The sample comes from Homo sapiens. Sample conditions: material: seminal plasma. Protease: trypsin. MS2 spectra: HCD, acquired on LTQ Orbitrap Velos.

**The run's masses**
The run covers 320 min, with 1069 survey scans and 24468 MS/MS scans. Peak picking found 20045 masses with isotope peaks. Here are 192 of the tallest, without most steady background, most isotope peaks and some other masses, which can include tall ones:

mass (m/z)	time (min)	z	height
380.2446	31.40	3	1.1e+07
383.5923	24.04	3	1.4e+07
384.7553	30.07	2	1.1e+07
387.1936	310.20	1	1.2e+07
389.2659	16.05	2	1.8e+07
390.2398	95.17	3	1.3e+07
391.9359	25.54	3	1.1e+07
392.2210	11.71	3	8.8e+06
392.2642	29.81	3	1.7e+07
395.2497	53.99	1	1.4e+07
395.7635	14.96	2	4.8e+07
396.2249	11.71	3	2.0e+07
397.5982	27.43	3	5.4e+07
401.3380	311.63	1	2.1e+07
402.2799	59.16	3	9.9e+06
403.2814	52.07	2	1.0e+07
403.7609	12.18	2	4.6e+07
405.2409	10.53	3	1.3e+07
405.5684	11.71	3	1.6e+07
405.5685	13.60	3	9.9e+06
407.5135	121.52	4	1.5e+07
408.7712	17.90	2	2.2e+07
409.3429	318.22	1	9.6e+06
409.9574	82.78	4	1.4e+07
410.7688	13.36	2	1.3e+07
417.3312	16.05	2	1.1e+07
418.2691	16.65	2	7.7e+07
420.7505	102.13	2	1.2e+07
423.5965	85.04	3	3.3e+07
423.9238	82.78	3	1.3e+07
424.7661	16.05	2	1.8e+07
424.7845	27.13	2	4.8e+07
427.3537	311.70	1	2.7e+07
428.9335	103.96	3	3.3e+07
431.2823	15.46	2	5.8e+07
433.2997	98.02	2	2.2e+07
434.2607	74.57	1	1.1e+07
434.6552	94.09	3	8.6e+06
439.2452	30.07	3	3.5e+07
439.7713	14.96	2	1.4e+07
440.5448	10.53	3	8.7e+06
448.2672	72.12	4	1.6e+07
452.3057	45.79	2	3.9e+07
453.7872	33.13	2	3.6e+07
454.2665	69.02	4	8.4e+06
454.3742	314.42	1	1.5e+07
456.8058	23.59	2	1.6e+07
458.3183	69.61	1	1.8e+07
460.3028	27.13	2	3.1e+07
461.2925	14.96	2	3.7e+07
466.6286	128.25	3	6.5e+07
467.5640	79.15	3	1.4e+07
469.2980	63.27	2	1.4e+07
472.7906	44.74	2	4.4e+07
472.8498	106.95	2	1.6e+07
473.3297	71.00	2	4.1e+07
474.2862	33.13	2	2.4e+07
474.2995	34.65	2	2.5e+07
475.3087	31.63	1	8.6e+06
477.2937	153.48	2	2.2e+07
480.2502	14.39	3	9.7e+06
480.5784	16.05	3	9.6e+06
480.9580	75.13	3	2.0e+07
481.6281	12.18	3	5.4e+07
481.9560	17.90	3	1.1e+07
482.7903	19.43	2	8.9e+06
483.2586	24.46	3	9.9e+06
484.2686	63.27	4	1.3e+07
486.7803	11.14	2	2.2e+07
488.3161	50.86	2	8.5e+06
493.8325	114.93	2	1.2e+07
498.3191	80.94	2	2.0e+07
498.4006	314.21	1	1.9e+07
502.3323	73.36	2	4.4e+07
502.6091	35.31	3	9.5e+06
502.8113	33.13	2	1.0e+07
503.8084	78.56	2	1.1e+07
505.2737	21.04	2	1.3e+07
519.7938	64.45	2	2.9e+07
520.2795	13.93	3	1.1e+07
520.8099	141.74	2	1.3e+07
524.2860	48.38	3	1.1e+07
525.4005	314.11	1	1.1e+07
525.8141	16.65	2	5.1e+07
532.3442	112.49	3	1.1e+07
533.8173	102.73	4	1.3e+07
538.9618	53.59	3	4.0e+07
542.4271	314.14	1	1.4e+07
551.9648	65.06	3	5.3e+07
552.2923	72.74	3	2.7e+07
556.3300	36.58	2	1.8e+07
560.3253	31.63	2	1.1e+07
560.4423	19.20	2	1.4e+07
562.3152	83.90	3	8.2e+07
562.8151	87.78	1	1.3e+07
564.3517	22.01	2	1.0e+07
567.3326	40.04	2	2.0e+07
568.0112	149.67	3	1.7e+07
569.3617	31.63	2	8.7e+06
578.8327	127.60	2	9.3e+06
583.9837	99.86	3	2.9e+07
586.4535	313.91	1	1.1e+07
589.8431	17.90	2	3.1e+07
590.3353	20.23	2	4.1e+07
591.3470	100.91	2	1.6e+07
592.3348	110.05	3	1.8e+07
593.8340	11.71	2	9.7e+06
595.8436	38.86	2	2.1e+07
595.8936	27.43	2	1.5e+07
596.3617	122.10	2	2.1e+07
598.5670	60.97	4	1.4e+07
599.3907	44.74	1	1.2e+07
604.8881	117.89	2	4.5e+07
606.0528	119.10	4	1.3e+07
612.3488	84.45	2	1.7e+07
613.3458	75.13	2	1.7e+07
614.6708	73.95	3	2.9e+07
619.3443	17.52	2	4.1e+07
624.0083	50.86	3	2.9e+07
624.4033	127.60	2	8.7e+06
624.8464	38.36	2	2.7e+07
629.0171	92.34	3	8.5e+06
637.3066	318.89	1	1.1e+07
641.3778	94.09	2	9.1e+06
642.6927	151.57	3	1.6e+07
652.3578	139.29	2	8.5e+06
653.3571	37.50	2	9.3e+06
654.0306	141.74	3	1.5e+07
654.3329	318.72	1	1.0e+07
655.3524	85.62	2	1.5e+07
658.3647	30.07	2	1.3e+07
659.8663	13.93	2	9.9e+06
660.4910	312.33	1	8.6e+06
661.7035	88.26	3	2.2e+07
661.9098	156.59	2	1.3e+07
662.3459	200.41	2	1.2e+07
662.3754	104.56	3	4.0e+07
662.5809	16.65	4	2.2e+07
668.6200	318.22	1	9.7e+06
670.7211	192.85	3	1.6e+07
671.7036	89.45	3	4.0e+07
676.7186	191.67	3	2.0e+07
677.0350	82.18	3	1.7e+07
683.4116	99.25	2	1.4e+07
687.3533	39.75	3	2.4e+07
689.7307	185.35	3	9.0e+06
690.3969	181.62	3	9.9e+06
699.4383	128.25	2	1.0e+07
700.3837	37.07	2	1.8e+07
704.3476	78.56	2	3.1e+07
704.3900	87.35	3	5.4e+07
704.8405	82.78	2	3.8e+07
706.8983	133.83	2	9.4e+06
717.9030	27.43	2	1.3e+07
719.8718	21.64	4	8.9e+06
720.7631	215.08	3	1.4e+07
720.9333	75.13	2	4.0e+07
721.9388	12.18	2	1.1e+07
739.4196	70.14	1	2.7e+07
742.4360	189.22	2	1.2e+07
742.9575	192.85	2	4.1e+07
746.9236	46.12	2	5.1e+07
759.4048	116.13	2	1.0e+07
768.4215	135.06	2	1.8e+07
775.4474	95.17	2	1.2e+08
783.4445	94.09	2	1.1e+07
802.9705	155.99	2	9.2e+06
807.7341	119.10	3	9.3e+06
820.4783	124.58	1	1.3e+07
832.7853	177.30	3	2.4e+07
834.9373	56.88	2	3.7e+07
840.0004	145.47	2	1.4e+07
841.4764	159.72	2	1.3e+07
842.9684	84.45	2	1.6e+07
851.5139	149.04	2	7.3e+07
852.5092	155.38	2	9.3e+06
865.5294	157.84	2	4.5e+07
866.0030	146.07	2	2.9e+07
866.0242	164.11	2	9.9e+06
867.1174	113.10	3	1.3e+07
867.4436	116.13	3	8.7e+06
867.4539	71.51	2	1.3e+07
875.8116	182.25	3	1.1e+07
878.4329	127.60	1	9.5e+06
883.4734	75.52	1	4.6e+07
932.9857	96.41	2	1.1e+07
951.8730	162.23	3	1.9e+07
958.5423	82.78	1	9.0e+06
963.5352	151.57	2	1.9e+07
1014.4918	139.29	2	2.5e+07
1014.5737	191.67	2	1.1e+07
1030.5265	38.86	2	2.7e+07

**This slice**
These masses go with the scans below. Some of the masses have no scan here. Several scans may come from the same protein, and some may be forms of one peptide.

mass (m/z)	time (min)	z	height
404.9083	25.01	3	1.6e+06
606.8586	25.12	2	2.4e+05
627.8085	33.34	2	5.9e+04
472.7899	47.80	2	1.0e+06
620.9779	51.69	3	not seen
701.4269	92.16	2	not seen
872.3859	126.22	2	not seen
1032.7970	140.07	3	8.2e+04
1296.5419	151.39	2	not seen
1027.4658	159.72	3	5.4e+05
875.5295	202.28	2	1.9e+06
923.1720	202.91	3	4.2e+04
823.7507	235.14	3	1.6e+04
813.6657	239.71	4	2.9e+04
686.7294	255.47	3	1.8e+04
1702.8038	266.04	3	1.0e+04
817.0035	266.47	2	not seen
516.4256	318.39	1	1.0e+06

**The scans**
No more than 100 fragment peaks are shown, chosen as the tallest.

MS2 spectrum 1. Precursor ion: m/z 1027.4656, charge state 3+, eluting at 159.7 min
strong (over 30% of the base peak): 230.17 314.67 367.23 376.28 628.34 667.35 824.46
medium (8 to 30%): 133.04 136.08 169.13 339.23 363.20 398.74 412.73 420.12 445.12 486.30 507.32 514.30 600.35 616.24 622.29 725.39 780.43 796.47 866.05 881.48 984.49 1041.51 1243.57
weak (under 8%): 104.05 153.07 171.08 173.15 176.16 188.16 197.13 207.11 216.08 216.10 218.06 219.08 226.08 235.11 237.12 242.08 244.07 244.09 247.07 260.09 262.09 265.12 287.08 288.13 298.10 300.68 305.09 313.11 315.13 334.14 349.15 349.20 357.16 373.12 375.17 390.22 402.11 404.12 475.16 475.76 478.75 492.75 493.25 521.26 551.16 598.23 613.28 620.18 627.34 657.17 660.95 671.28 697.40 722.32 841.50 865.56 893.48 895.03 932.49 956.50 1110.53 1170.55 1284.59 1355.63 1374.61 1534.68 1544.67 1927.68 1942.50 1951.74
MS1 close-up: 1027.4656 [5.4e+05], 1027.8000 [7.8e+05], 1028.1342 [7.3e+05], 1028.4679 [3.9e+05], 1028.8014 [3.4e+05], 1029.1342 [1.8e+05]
Labelled peaks: y1 +K(tmt) 376.28, y2 +M 507.32, y3 +C(cam) 667.35, y4 +L 780.43, y5 +T 881.48, y7 +EC(cam) 1170.55, y8 +N 1284.59, y9 +A 1355.63, b1 +(tmt)-H 367.23, b2 +F 514.30, b3 +N 628.34, b3^2 314.67, b4 +P 725.39, b4^2 363.20, b5 +V 824.46, b5^2 412.73, b6 +C(cam) 984.49, b6^2 492.75, b7 +G 1041.51, b7^2 521.26, b9 +SD 1243.57, b9^2 622.29, b10 +M 1374.61, b8-H2O 1110.53, b9-H2O^2 613.28, b11-H2O^2 722.32, b12-H2O 1544.67, a1 339.23, a2 486.30, a3 600.35, a4 697.40, a5 796.47, a6 956.50, internal PV-CO 169.13, internal PV 197.13, internal YA-CO 207.11, internal NE-CO 216.10, internal C(cam)G 218.06, internal MS 219.08, internal NE-H2O 226.08, internal YA 235.11, internal TY-CO 237.12, internal GSD-H2O 242.08, internal C(cam)T-H2O 244.07, internal NE 244.09, internal DM 247.07, internal GSD 260.09, internal C(cam)T 262.09, internal TY 265.12, internal C(cam)GS-H2O 287.08, internal C(cam)GS 305.09, internal ANE 315.13, internal YAN 349.15, internal PVC(cam) 357.16, internal C(cam)TL 375.17, internal NEC(cam) 404.12, internal C(cam)GSD 420.12, internal ANEC(cam) 475.16, internal PVC(cam)GSD 616.24, immonium M 104.05, immonium C(cam) 133.04, immonium Y 136.08, tag ion 230.17, b6^2 13C 493.25
Peptide: (tmt)-HFNPVC(cam)GSDMSTYANEC(cam)TLC(cam)MK(tmt), 99%
From: Serine protease inhibitor Kazal-type 2 (SPINK2, P20155)

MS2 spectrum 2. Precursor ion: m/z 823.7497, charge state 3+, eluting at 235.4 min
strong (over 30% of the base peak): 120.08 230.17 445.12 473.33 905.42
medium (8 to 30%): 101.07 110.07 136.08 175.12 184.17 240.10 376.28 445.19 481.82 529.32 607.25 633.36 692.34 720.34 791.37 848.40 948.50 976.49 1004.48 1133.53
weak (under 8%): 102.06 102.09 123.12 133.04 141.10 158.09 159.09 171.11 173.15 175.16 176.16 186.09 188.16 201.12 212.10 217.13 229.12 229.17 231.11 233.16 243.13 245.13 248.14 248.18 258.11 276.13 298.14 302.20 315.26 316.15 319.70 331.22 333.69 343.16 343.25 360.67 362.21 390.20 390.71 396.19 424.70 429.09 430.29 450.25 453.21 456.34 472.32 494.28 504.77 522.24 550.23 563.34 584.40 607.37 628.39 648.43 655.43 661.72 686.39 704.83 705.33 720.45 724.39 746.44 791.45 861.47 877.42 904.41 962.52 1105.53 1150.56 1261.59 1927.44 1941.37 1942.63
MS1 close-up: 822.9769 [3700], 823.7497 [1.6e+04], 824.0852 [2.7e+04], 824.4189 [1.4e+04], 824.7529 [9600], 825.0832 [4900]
Labelled peaks: y1 +K(tmt) 376.28, y2 +P 473.33, y3 +C(cam) 633.36, y4 +I 746.44, y5 +D 861.47, y6 +S 948.50, b1 +(tmt)-C(cam) 390.20, b2 +C(cam) 550.23, b3 +G 607.25, b4 +L 720.34, b5 +A 791.37, b6 +G 848.40, b7 +G 905.42, b8 +V 1004.48, b9 +E 1133.53, b10 +Q 1261.59, a1 362.21, a2 522.24, a4 692.34, a7 877.42, a8 976.49, a9 1105.53, internal AGG 186.09, internal ISD-H2O 298.14, internal ISD 316.15, internal GGVE 343.16, immonium Q 101.07, immonium E 102.06, immonium F 120.08, immonium C(cam) 133.04, tag ion 230.17
Peptide: (tmt)-C(cam)C(cam)GLAGGVEQFISDIC(cam)PK(tmt), 99%
From: CD9 antigen (CD9, P21926)

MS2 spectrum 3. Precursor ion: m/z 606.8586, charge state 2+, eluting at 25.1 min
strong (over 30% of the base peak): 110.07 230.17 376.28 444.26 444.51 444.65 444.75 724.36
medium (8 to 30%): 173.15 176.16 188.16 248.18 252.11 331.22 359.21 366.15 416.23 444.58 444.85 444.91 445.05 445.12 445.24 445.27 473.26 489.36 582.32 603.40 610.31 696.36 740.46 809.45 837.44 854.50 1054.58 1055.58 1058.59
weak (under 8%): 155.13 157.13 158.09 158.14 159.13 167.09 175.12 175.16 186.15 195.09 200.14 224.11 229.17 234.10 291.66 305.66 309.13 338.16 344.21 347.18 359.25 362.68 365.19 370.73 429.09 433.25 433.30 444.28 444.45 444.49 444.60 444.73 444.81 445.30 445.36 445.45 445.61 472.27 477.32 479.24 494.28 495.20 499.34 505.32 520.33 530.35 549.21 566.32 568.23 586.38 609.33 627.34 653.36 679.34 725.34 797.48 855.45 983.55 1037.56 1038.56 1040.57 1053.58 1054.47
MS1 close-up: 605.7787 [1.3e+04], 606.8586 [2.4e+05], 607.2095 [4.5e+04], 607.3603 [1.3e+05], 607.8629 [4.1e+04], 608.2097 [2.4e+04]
Labelled peaks: y1 +K(tmt) 376.28, y2 +I 489.36, y3 +N 603.40, y4 +H 740.46, y4^2 370.73, y5 +G 797.48, y6 +G 854.50, b1 +(tmt)-E 359.21, b2 +G 416.23, b3 +G 473.26, b4 +H 610.31, b4^2 305.66, b5 +N 724.36, b5^2 362.68, b6 +I 837.44, y1-NH3 359.25, y3-NH3 586.38, a1 331.22, a4 582.32, a5 696.36, a6 809.45, internal GGH 252.11, internal GHN 309.13, internal HNI 365.19, internal GGHN 366.15, immonium H 110.07, tag ion 230.17
Peptide: (tmt)-EGGHNIK(tmt), 99%
From: Serine protease inhibitor Kazal-type 2 (SPINK2, P20155)

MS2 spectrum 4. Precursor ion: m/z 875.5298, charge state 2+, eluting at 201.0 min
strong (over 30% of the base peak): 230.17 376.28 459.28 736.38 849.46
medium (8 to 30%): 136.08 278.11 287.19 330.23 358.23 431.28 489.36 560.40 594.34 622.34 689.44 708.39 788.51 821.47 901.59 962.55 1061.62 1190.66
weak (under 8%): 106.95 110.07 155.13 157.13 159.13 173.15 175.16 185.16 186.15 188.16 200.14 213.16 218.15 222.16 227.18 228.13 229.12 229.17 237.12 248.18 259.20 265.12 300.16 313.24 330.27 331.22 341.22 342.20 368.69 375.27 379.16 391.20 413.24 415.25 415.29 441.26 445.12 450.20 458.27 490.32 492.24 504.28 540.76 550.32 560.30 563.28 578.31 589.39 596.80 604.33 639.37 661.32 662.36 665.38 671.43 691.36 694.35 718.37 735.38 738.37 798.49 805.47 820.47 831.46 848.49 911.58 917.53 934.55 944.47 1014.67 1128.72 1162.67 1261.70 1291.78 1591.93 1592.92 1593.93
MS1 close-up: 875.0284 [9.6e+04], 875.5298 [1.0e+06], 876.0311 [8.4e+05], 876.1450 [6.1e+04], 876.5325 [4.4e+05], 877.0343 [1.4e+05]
Labelled peaks: y1 +K(tmt) 376.28, y2 +L 489.36, y3 +A 560.40, y9 1291.78, b1 +(tmt)-T 331.22, b2 +Q 459.28, b4 +LV 671.43, b8 1190.66, b9 +A 1261.70, y7-H2O 1061.62, b2-H2O 441.26, a2 431.28, a8 1162.67, internal QLV 341.22, immonium Y 136.08, tag ion 230.17
Peptide: (tmt)-TQLVLYENALK(tmt), 75%; else (tmt)-TQLVLYNEALK(tmt), 20%
Two adjacent residues could be the other way round.
From: FH1/FH2 domain-containing protein 1 (FHOD1, Q9Y613), if the peptide is right

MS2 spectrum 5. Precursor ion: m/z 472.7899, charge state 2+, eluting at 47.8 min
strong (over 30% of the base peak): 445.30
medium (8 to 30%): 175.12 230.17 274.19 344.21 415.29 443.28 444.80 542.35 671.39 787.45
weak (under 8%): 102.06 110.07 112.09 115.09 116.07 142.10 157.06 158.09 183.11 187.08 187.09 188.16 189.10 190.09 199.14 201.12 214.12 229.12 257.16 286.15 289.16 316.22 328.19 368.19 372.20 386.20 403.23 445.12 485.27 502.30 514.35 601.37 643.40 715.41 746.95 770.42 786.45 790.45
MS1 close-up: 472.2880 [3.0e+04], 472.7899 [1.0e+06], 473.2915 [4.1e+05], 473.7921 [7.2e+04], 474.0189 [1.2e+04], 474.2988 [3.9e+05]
Labelled peaks: y1 +R 175.12, y3 +LD 403.23, y4 +V 502.30, y5 +V 601.37, b2 +(tmt)-GG 344.21, b3 +V 443.28, b4 +V 542.35, y1-NH3 158.09, y3-NH3 386.20, y4-NH3 485.27, a2 316.22, a3 415.29, a4 514.35, internal VLD 328.19, immonium R-NH3 112.09, tag ion 230.17
Peptide: (tmt)-GGVVLDR, 90%
From: Dynein axonemal heavy chain 2 (DNAH2, Q9P225)

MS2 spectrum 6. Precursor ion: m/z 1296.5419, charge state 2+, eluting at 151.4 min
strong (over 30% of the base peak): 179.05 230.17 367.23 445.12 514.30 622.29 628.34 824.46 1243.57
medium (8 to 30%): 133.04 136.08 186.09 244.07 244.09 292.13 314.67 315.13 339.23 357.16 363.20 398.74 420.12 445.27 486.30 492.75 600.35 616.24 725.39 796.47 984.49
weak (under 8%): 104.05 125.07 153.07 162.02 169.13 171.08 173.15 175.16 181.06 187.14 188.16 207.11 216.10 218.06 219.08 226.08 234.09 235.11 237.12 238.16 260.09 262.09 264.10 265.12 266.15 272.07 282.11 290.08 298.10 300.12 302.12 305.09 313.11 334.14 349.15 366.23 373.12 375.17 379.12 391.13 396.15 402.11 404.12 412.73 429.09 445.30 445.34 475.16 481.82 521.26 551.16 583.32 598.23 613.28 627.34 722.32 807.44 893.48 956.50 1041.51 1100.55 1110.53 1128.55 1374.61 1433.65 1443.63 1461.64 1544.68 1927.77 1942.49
Compared with scan 1, the neutral mass is about 488.31 Da lighter. The peaks in common include that scan's b2, b3, b4, b5, b6, b7, b9 and b10. Shifted by that mass: that scan's y4 to 292.13 (y2 here).
Labelled peaks: y1 +C(cam) 179.05, y2 +L 292.13, b1 +(tmt)-H 367.23, b2 +F 514.30, b3 +N 628.34, b4 +P 725.39, b5 +V 824.46, b6 +C(cam) 984.49, b7 +G 1041.51, b8 +S 1128.55, b9 +D 1243.57, b10 +M 1374.61, b11 +S 1461.64, y3-H2O 375.17, b5-NH3 807.44, b8-H2O 1110.53, b11-H2O 1443.63, b11-H2O^2 722.32, b12-H2O 1544.68, a1 339.23, a2 486.30, a3 600.35, a5 796.47, a6 956.50, a8 1100.55, a11 1433.65, internal AN 186.09, internal YA-CO 207.11, internal NE-CO 216.10, internal C(cam)G 218.06, internal MS 219.08, internal NE-H2O 226.08, internal C(cam)T-CO 234.09, internal YA 235.11, internal TY-CO 237.12, internal C(cam)T-H2O 244.07, internal NE 244.09, internal GSD 260.09, internal C(cam)T 262.09, internal TY 265.12, internal EC(cam)-H2O 272.07, internal EC(cam) 290.08, internal C(cam)GS 305.09, internal ANE 315.13, internal YAN 349.15, internal PVC(cam) 357.16, internal EC(cam)T-H2O 373.12, internal EC(cam)T 391.13, internal NEC(cam) 404.12, internal C(cam)GSD 420.12, internal ANEC(cam) 475.16, internal PVC(cam)GSD 616.24, immonium M 104.05, immonium C(cam) 133.04, immonium Y 136.08, tag ion 230.17
Peptide: (tmt)-HFNPVC(cam)GSDMSTYANEC(cam)TLC(cam), 99%
From: Serine protease inhibitor Kazal-type 2 (SPINK2, P20155)

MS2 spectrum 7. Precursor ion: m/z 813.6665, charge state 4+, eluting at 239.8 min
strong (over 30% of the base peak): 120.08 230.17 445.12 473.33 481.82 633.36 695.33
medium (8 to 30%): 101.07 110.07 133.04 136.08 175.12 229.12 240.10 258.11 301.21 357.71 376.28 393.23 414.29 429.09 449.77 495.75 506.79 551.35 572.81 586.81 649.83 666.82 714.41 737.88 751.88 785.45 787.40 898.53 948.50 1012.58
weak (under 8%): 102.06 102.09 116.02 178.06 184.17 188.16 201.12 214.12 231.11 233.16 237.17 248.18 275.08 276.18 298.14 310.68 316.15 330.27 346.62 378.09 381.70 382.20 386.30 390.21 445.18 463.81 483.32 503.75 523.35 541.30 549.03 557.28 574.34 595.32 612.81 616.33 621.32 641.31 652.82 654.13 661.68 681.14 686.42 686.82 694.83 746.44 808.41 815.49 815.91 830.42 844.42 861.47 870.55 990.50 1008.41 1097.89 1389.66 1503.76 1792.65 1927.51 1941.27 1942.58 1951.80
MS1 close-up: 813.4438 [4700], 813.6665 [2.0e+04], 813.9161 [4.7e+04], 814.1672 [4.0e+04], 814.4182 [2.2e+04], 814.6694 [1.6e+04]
Relative to scan 2, this peptide measures about 782.41 Da heavier. The peaks in common include scan 2's y1, y2, y3, y4, y5 and y6. Moved by the same mass: scan 2's b3 to 1389.66 (b10 here).
Labelled peaks: y1 +K(tmt) 376.28, y2 +P 473.33, y2^2 237.17, y3 +C(cam) 633.36, y4 +I 746.44, y5 +D 861.47, y6 +S 948.50, b1 +(tmt)-A 301.21, b2 +I 414.29, b3 +H 551.35, b3^2 276.18, b4 +Y 714.41, b4^2 357.71, b5 +A 785.45, b5^2 393.23, b6 +L 898.53, b6^2 449.77, b7 +N 1012.58, b7^2 506.79, b8^2 +C(cam) 586.81, b9^2 +C(cam) 666.82, b10 +G 1389.66, b10^2 695.33, b11^2 +L 751.88, b12^2 +A 787.40, b13^2 +G 815.91, b14^2 +G 844.42, y3-NH3 616.33, b10-NH3^2 686.82, a2 386.30, a3 523.35, a4 686.42, internal IS 201.12, internal GGV 214.12, internal VE 229.12, internal EQ-H2O 240.10, internal EQ 258.11, internal NC(cam) 275.08, internal ISD-H2O 298.14, internal ISD 316.15, internal C(cam)C(cam)G 378.09, immonium Q 101.07, immonium E 102.06, immonium H 110.07, immonium F 120.08, immonium C(cam) 133.04, immonium Y 136.08, tag ion 230.17
Peptide: (tmt)-AIHYALNC(cam)C(cam)GLAGGVEQFISDIC(cam)PK(tmt), 99%
From: CD9 antigen (CD9, P21926)

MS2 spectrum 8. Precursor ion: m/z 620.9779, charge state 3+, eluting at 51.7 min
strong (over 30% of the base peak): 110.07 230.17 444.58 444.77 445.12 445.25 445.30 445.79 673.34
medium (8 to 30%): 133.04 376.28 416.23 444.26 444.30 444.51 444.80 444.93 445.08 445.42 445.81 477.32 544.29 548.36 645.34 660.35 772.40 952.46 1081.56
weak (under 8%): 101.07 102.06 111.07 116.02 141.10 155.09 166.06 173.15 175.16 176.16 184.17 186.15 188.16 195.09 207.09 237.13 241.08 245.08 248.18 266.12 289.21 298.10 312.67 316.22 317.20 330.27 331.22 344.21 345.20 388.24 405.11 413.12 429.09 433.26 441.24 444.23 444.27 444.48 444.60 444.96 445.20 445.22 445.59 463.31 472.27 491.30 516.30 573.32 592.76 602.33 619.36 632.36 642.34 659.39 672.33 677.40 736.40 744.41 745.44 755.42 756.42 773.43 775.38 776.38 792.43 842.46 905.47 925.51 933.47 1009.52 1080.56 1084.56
Labelled peaks: y1 +K(tmt) 376.28, y2 +T 477.32, y3 +A 548.36, y4 +E 677.40, y5 +D 792.43, y6 +C(cam) 952.46, b1 +(tmt)-D 345.20, b2 +A 416.23, b3 +Q 544.29, b4 +E 673.34, b5 +V 772.40, b8^2 +HC(cam)D 592.76, y4-H2O 659.39, a1 317.20, a2 388.24, a3 516.30, a4 645.34, a5 744.41, internal C(cam)DE 405.11, internal HC(cam)D 413.12, immonium Q 101.07, immonium E 102.06, immonium H 110.07, immonium C(cam) 133.04, tag ion 230.17
Peptide: (tmt)-DAQEVHC(cam)DEATK(tmt), 99%
From: Biotinidase (BTD, P43251)

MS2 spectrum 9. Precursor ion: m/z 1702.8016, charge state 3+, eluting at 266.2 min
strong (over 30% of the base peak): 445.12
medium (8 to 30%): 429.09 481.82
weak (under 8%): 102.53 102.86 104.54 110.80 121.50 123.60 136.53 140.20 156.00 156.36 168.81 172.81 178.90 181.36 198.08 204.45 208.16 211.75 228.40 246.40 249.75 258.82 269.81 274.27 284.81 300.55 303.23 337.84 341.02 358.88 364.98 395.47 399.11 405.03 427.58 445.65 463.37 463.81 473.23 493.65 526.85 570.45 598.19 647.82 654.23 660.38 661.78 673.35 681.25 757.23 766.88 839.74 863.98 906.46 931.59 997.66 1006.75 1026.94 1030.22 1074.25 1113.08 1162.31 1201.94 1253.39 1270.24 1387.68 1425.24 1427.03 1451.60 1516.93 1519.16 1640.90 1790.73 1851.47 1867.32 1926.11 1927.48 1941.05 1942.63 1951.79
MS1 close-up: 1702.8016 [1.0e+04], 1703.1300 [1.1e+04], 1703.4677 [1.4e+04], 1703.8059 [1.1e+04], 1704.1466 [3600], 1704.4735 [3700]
Labelled peaks: nothing assigned
Peptide: unknown

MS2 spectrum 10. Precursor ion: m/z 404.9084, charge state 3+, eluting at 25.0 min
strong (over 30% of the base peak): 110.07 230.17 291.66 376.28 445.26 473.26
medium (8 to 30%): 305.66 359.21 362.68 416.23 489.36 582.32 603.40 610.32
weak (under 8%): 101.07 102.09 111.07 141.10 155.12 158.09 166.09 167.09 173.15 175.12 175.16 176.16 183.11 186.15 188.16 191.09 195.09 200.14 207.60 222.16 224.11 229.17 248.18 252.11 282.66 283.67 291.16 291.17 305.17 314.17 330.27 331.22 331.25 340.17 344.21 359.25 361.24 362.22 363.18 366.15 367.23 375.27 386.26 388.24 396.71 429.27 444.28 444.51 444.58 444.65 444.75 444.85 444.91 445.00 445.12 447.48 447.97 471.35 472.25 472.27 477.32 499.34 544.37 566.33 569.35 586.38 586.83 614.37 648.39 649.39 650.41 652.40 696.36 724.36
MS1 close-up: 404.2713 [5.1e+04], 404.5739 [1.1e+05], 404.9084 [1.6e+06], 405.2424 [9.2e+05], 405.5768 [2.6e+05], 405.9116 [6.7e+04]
Same neutral mass as scan 3, in a different charge state and at about the same time. Shared peaks include scan 3's b3, b4, b4^2, b5, b5^2, y1, y2 and y3.
Labelled peaks: y1 +K(tmt) 376.28, y2 +I 489.36, y3 +N 603.40, b1 +(tmt)-E 359.21, b2 +G 416.23, b3 +G 473.26, b4 +H 610.32, b4^2 305.66, b5 +N 724.36, b5^2 362.68, y1-NH3 359.25, y2-H2O 471.35, y3-NH3 586.38, y4-NH3^2 362.22, a1 331.22, a2 388.24, a3 445.26, a4 582.32, a5 696.36, internal GH-CO 167.09, internal GH 195.09, internal HN-CO 224.11, internal HN 252.11, internal GGHN 366.15, immonium H 110.07, tag ion 230.17
Peptide: (tmt)-EGGHNIK(tmt), 99%
From: Serine protease inhibitor Kazal-type 2 (SPINK2, P20155)

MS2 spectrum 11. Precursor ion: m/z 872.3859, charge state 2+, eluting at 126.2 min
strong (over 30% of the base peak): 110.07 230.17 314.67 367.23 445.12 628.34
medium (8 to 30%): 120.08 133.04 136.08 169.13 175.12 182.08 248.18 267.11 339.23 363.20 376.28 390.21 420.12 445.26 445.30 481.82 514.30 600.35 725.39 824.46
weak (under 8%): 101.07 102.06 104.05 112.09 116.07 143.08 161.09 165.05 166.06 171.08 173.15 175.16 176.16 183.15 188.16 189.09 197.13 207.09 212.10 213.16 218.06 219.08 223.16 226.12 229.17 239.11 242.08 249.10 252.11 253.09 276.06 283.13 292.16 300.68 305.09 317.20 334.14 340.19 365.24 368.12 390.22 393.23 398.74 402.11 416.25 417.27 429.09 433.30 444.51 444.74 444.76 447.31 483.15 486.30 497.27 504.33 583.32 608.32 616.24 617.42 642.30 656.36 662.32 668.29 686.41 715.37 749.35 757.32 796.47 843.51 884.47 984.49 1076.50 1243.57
Against scan 6, the neutral mass is about 848.31 Da lighter. Shared peaks include that scan's b1, b2, b3, b4, b5, b6 and b9.
Labelled peaks: y1 +Y 182.08, y2 +T 283.13, b1 +(tmt)-H 367.23, b2 +F 514.30, b3 +N 628.34, b4 +P 725.39, b5 +V 824.46, b6 +C(cam) 984.49, b9 +GSD 1243.57, a1 339.23, a2 486.30, a3 600.35, a5 796.47, internal C(cam)GS 305.09, internal C(cam)GSD 420.12, internal PVC(cam)GSD 616.24, immonium M 104.05, immonium H 110.07, immonium F 120.08, immonium C(cam) 133.04, immonium Y 136.08, tag ion 230.17
Peptide: (tmt)-HFNPVC(cam)GSDMSTY, 99%
From: Serine protease inhibitor Kazal-type 2 (SPINK2, P20155)

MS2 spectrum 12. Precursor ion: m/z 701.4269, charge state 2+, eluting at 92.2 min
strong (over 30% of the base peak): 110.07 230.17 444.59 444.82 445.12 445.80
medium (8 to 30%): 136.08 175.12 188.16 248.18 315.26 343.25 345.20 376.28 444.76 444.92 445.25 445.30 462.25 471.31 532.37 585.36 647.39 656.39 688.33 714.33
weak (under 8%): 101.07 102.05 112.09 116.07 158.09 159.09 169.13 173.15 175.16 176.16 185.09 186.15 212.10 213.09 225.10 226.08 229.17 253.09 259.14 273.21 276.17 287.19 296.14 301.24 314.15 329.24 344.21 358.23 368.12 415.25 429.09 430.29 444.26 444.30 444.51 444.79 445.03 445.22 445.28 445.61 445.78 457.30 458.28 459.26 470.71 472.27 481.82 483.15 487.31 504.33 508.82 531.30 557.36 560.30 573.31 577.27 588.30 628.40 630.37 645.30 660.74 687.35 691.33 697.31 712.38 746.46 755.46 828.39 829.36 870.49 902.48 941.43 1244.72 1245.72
Labelled peaks: y1 +K(tmt) 376.28, y4 +PSS 647.39, y5 +V 746.46, b1 +(tmt)-G 287.19, b2 +Q 415.25, b4 +AV 585.36, b5 +A 656.39, b6 +V 755.46, y2-H2O 445.30, y4-NH3 630.37, a4 557.36, a5 628.40, immonium Q 101.07, tag ion 230.17
Peptide: (tmt)-GQAVAVPSSK(tmt), 65%
From: Zinc finger protein basonuclin-2 (BNC2, Q6ZN30), if the peptide is right

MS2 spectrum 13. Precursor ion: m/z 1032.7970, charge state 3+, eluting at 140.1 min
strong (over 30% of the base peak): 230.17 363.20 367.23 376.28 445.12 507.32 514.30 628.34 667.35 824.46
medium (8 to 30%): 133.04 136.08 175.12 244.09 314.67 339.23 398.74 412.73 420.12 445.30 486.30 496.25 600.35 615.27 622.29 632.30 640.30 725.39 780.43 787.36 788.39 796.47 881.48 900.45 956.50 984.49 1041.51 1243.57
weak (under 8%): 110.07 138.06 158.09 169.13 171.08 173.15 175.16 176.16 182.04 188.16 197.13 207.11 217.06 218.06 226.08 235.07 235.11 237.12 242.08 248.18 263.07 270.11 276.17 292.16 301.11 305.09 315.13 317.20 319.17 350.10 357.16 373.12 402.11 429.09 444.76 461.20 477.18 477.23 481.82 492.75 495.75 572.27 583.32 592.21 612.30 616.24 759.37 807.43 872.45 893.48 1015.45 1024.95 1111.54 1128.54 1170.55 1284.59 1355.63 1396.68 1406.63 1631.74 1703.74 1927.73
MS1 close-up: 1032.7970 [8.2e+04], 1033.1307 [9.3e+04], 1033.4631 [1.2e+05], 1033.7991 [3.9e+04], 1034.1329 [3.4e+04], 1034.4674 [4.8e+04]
Against scan 1, the neutral mass is about 15.99 Da heavier. The peaks in common include scan 1's y1, y2, y3, y4, y5, y7, y8 and y9.
Labelled peaks: y1 +K(tmt) 376.28, y2 +M 507.32, y3 +C(cam) 667.35, y4 +L 780.43, y5 +T 881.48, y7 +EC(cam) 1170.55, y8 +N 1284.59, y9 +A 1355.63, b1 +(tmt)-H 367.23, b2 +F 514.30, b3 +N 628.34, b3^2 314.67, b4 +P 725.39, b4^2 363.20, b5 +V 824.46, b5^2 412.73, b6 +C(cam) 984.49, b6^2 492.75, b7 +G 1041.51, b8 +S 1128.54, b9 +D 1243.57, b9^2 622.29, b5-NH3 807.43, a1 339.23, a2 486.30, a3 600.35, a5 796.47, a6 956.50, internal PV-CO 169.13, internal PV 197.13, internal YA-CO 207.11, internal M(ox)S-H2O 217.06, internal C(cam)G 218.06, internal NE-H2O 226.08, internal M(ox)S 235.07, internal YA 235.11, internal NE 244.09, internal DM(ox) 263.07, internal C(cam)GS 305.09, internal ANE 315.13, internal SDM(ox) 350.10, internal PVC(cam) 357.16, internal C(cam)GSD 420.12, internal PVC(cam)GSD 616.24, immonium H 110.07, immonium C(cam) 133.04, immonium Y 136.08, tag ion 230.17
Peptide: (tmt)-HFNPVC(cam)GSDM(ox)STYANEC(cam)TLC(cam)MK(tmt), 99%
From: Serine protease inhibitor Kazal-type 2 (SPINK2, P20155)

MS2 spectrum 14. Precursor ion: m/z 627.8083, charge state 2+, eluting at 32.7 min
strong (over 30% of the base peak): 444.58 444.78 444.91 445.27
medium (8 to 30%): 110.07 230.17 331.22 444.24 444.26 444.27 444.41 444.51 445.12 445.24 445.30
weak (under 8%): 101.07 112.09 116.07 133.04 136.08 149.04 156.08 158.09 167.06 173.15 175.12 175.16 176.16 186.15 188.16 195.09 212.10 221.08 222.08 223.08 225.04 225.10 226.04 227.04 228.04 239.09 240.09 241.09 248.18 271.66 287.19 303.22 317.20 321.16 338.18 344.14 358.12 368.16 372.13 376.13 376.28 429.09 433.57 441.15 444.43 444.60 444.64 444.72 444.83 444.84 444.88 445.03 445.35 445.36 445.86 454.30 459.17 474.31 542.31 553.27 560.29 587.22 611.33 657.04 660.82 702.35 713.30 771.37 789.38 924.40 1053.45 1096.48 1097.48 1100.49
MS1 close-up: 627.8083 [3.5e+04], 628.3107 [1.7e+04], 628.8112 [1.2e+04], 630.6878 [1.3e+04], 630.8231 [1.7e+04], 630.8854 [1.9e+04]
Labelled peaks: y1 +R 175.12, y2 +Y 338.18, y4 +SQ 553.27, y5 +C(cam) 713.30, y7 +PN 924.40, b1 +(tmt)-T 331.22, b3 +PN 542.31, b4 +C(cam) 702.35, b5 +S 789.38, y1-NH3 158.09, y2-NH3 321.16, b5-H2O 771.37, a1 303.22, immonium Q 101.07, immonium R-NH3 112.09, immonium C(cam) 133.04, immonium Y 136.08, tag ion 230.17
Peptide: (tmt)-TPNC(cam)SQYR, 90%
From: Serine protease inhibitor Kazal-type 2 (SPINK2, P20155)

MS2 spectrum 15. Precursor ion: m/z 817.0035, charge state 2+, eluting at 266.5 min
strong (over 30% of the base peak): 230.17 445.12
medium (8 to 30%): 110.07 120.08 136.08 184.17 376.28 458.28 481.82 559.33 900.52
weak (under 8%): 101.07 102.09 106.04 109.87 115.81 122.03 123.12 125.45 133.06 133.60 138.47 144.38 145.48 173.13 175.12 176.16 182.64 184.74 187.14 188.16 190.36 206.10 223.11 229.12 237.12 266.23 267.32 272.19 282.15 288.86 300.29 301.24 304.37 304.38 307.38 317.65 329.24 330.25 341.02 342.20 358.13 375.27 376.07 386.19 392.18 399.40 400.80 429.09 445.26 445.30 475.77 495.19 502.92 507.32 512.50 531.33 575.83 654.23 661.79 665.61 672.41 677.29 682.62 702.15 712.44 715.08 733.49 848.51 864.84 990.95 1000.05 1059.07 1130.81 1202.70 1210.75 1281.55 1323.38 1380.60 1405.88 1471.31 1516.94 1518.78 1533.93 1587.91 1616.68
Labelled peaks: y1 +K(tmt) 376.28, y2 +M 507.32, y4 +LI 733.49, y5 +D 848.51, b1 +(tmt)-V 329.24, b2 +E 458.28, b3 +T 559.33, b4 +L 672.41, b6 +LD 900.52, a1 301.24, a3 531.33, tag ion 230.17
Peptide: (tmt)-VETLLDLIMK(tmt), 99%
From: Ras-related protein Rab-27B (RAB27B, O00194)

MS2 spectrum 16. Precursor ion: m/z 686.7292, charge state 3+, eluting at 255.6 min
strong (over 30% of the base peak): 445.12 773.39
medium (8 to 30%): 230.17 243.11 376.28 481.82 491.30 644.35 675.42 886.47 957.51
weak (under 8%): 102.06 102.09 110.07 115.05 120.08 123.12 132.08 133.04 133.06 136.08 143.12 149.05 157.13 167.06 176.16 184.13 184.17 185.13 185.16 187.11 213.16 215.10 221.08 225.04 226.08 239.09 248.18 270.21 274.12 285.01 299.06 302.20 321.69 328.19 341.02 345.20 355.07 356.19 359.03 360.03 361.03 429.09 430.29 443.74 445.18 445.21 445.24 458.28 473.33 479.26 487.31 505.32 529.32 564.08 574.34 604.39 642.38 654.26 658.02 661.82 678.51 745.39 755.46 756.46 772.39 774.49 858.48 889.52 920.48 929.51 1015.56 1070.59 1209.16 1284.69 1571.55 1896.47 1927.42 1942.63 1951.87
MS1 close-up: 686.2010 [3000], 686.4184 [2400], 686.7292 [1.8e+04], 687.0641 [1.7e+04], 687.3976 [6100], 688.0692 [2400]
Labelled peaks: y1 +K(tmt) 376.28, y2 +D 491.30, y3 +L 604.39, y4 +A 675.42, y5 +V 774.49, y6 +D 889.52, b1 +(tmt)-D 345.20, b2 +L 458.28, b3 +A 529.32, b4 +D 644.35, b5 +E 773.39, b6 +L 886.47, b7 +A 957.51, b8 +L 1070.59, b10 +VD 1284.69, a2 430.29, a5 745.39, a6 858.48, a7 929.51, internal LVD 328.19, immonium E 102.06, tag ion 230.17
Peptide: (tmt)-DLADELALVDVALDK(tmt), 99%
From: L-lactate dehydrogenase C chain (LDHC, P07864)

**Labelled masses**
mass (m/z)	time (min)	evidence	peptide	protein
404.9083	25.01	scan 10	(tmt)-EGGHNIK(tmt)	SPINK2
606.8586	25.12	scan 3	(tmt)-EGGHNIK(tmt)	SPINK2
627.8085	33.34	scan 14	(tmt)-TPNC(cam)SQYR	SPINK2
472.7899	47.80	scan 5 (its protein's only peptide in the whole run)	(tmt)-GGVVLDR	DNAH2 (rests on one peptide)
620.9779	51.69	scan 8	(tmt)-DAQEVHC(cam)DEATK(tmt)	BTD
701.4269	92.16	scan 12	(tmt)-GQAVAVPSSK(tmt) (uncertain)	BNC2, if the peptide is right
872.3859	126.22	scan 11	(tmt)-HFNPVC(cam)GSDMSTY	SPINK2
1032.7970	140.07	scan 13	(tmt)-HFNPVC(cam)GSDM(ox)STYANEC(cam)TLC(cam)MK(tmt)	SPINK2
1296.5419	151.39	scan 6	(tmt)-HFNPVC(cam)GSDMSTYANEC(cam)TLC(cam)	SPINK2
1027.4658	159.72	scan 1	(tmt)-HFNPVC(cam)GSDMSTYANEC(cam)TLC(cam)MK(tmt)	SPINK2
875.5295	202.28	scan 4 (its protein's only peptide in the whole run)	(tmt)-TQLVLYENALK(tmt) (uncertain)	FHOD1, if the peptide is right (rests on one peptide)
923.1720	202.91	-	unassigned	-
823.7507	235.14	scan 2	(tmt)-C(cam)C(cam)GLAGGVEQFISDIC(cam)PK(tmt)	CD9
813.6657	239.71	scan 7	(tmt)-AIHYALNC(cam)C(cam)GLAGGVEQFISDIC(cam)PK(tmt)	CD9
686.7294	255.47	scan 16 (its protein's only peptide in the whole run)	(tmt)-DLADELALVDVALDK(tmt)	LDHC (rests on one peptide)
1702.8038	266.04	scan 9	unassigned	-
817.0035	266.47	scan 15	(tmt)-VETLLDLIMK(tmt)	RAB27B
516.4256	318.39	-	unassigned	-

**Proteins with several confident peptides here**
- Scans 1, 3, 6, 10, 11, 13 and 14: 5 peptides of Serine protease inhibitor Kazal-type 2 (SPINK2, P20155). These scans cover residues 33-40, 47-68 and 71-77 of its 84 residues.
- Scans 2 and 7: 2 peptides of CD9 antigen (CD9, P21926). These scans cover residues 145-169 of its 228 residues.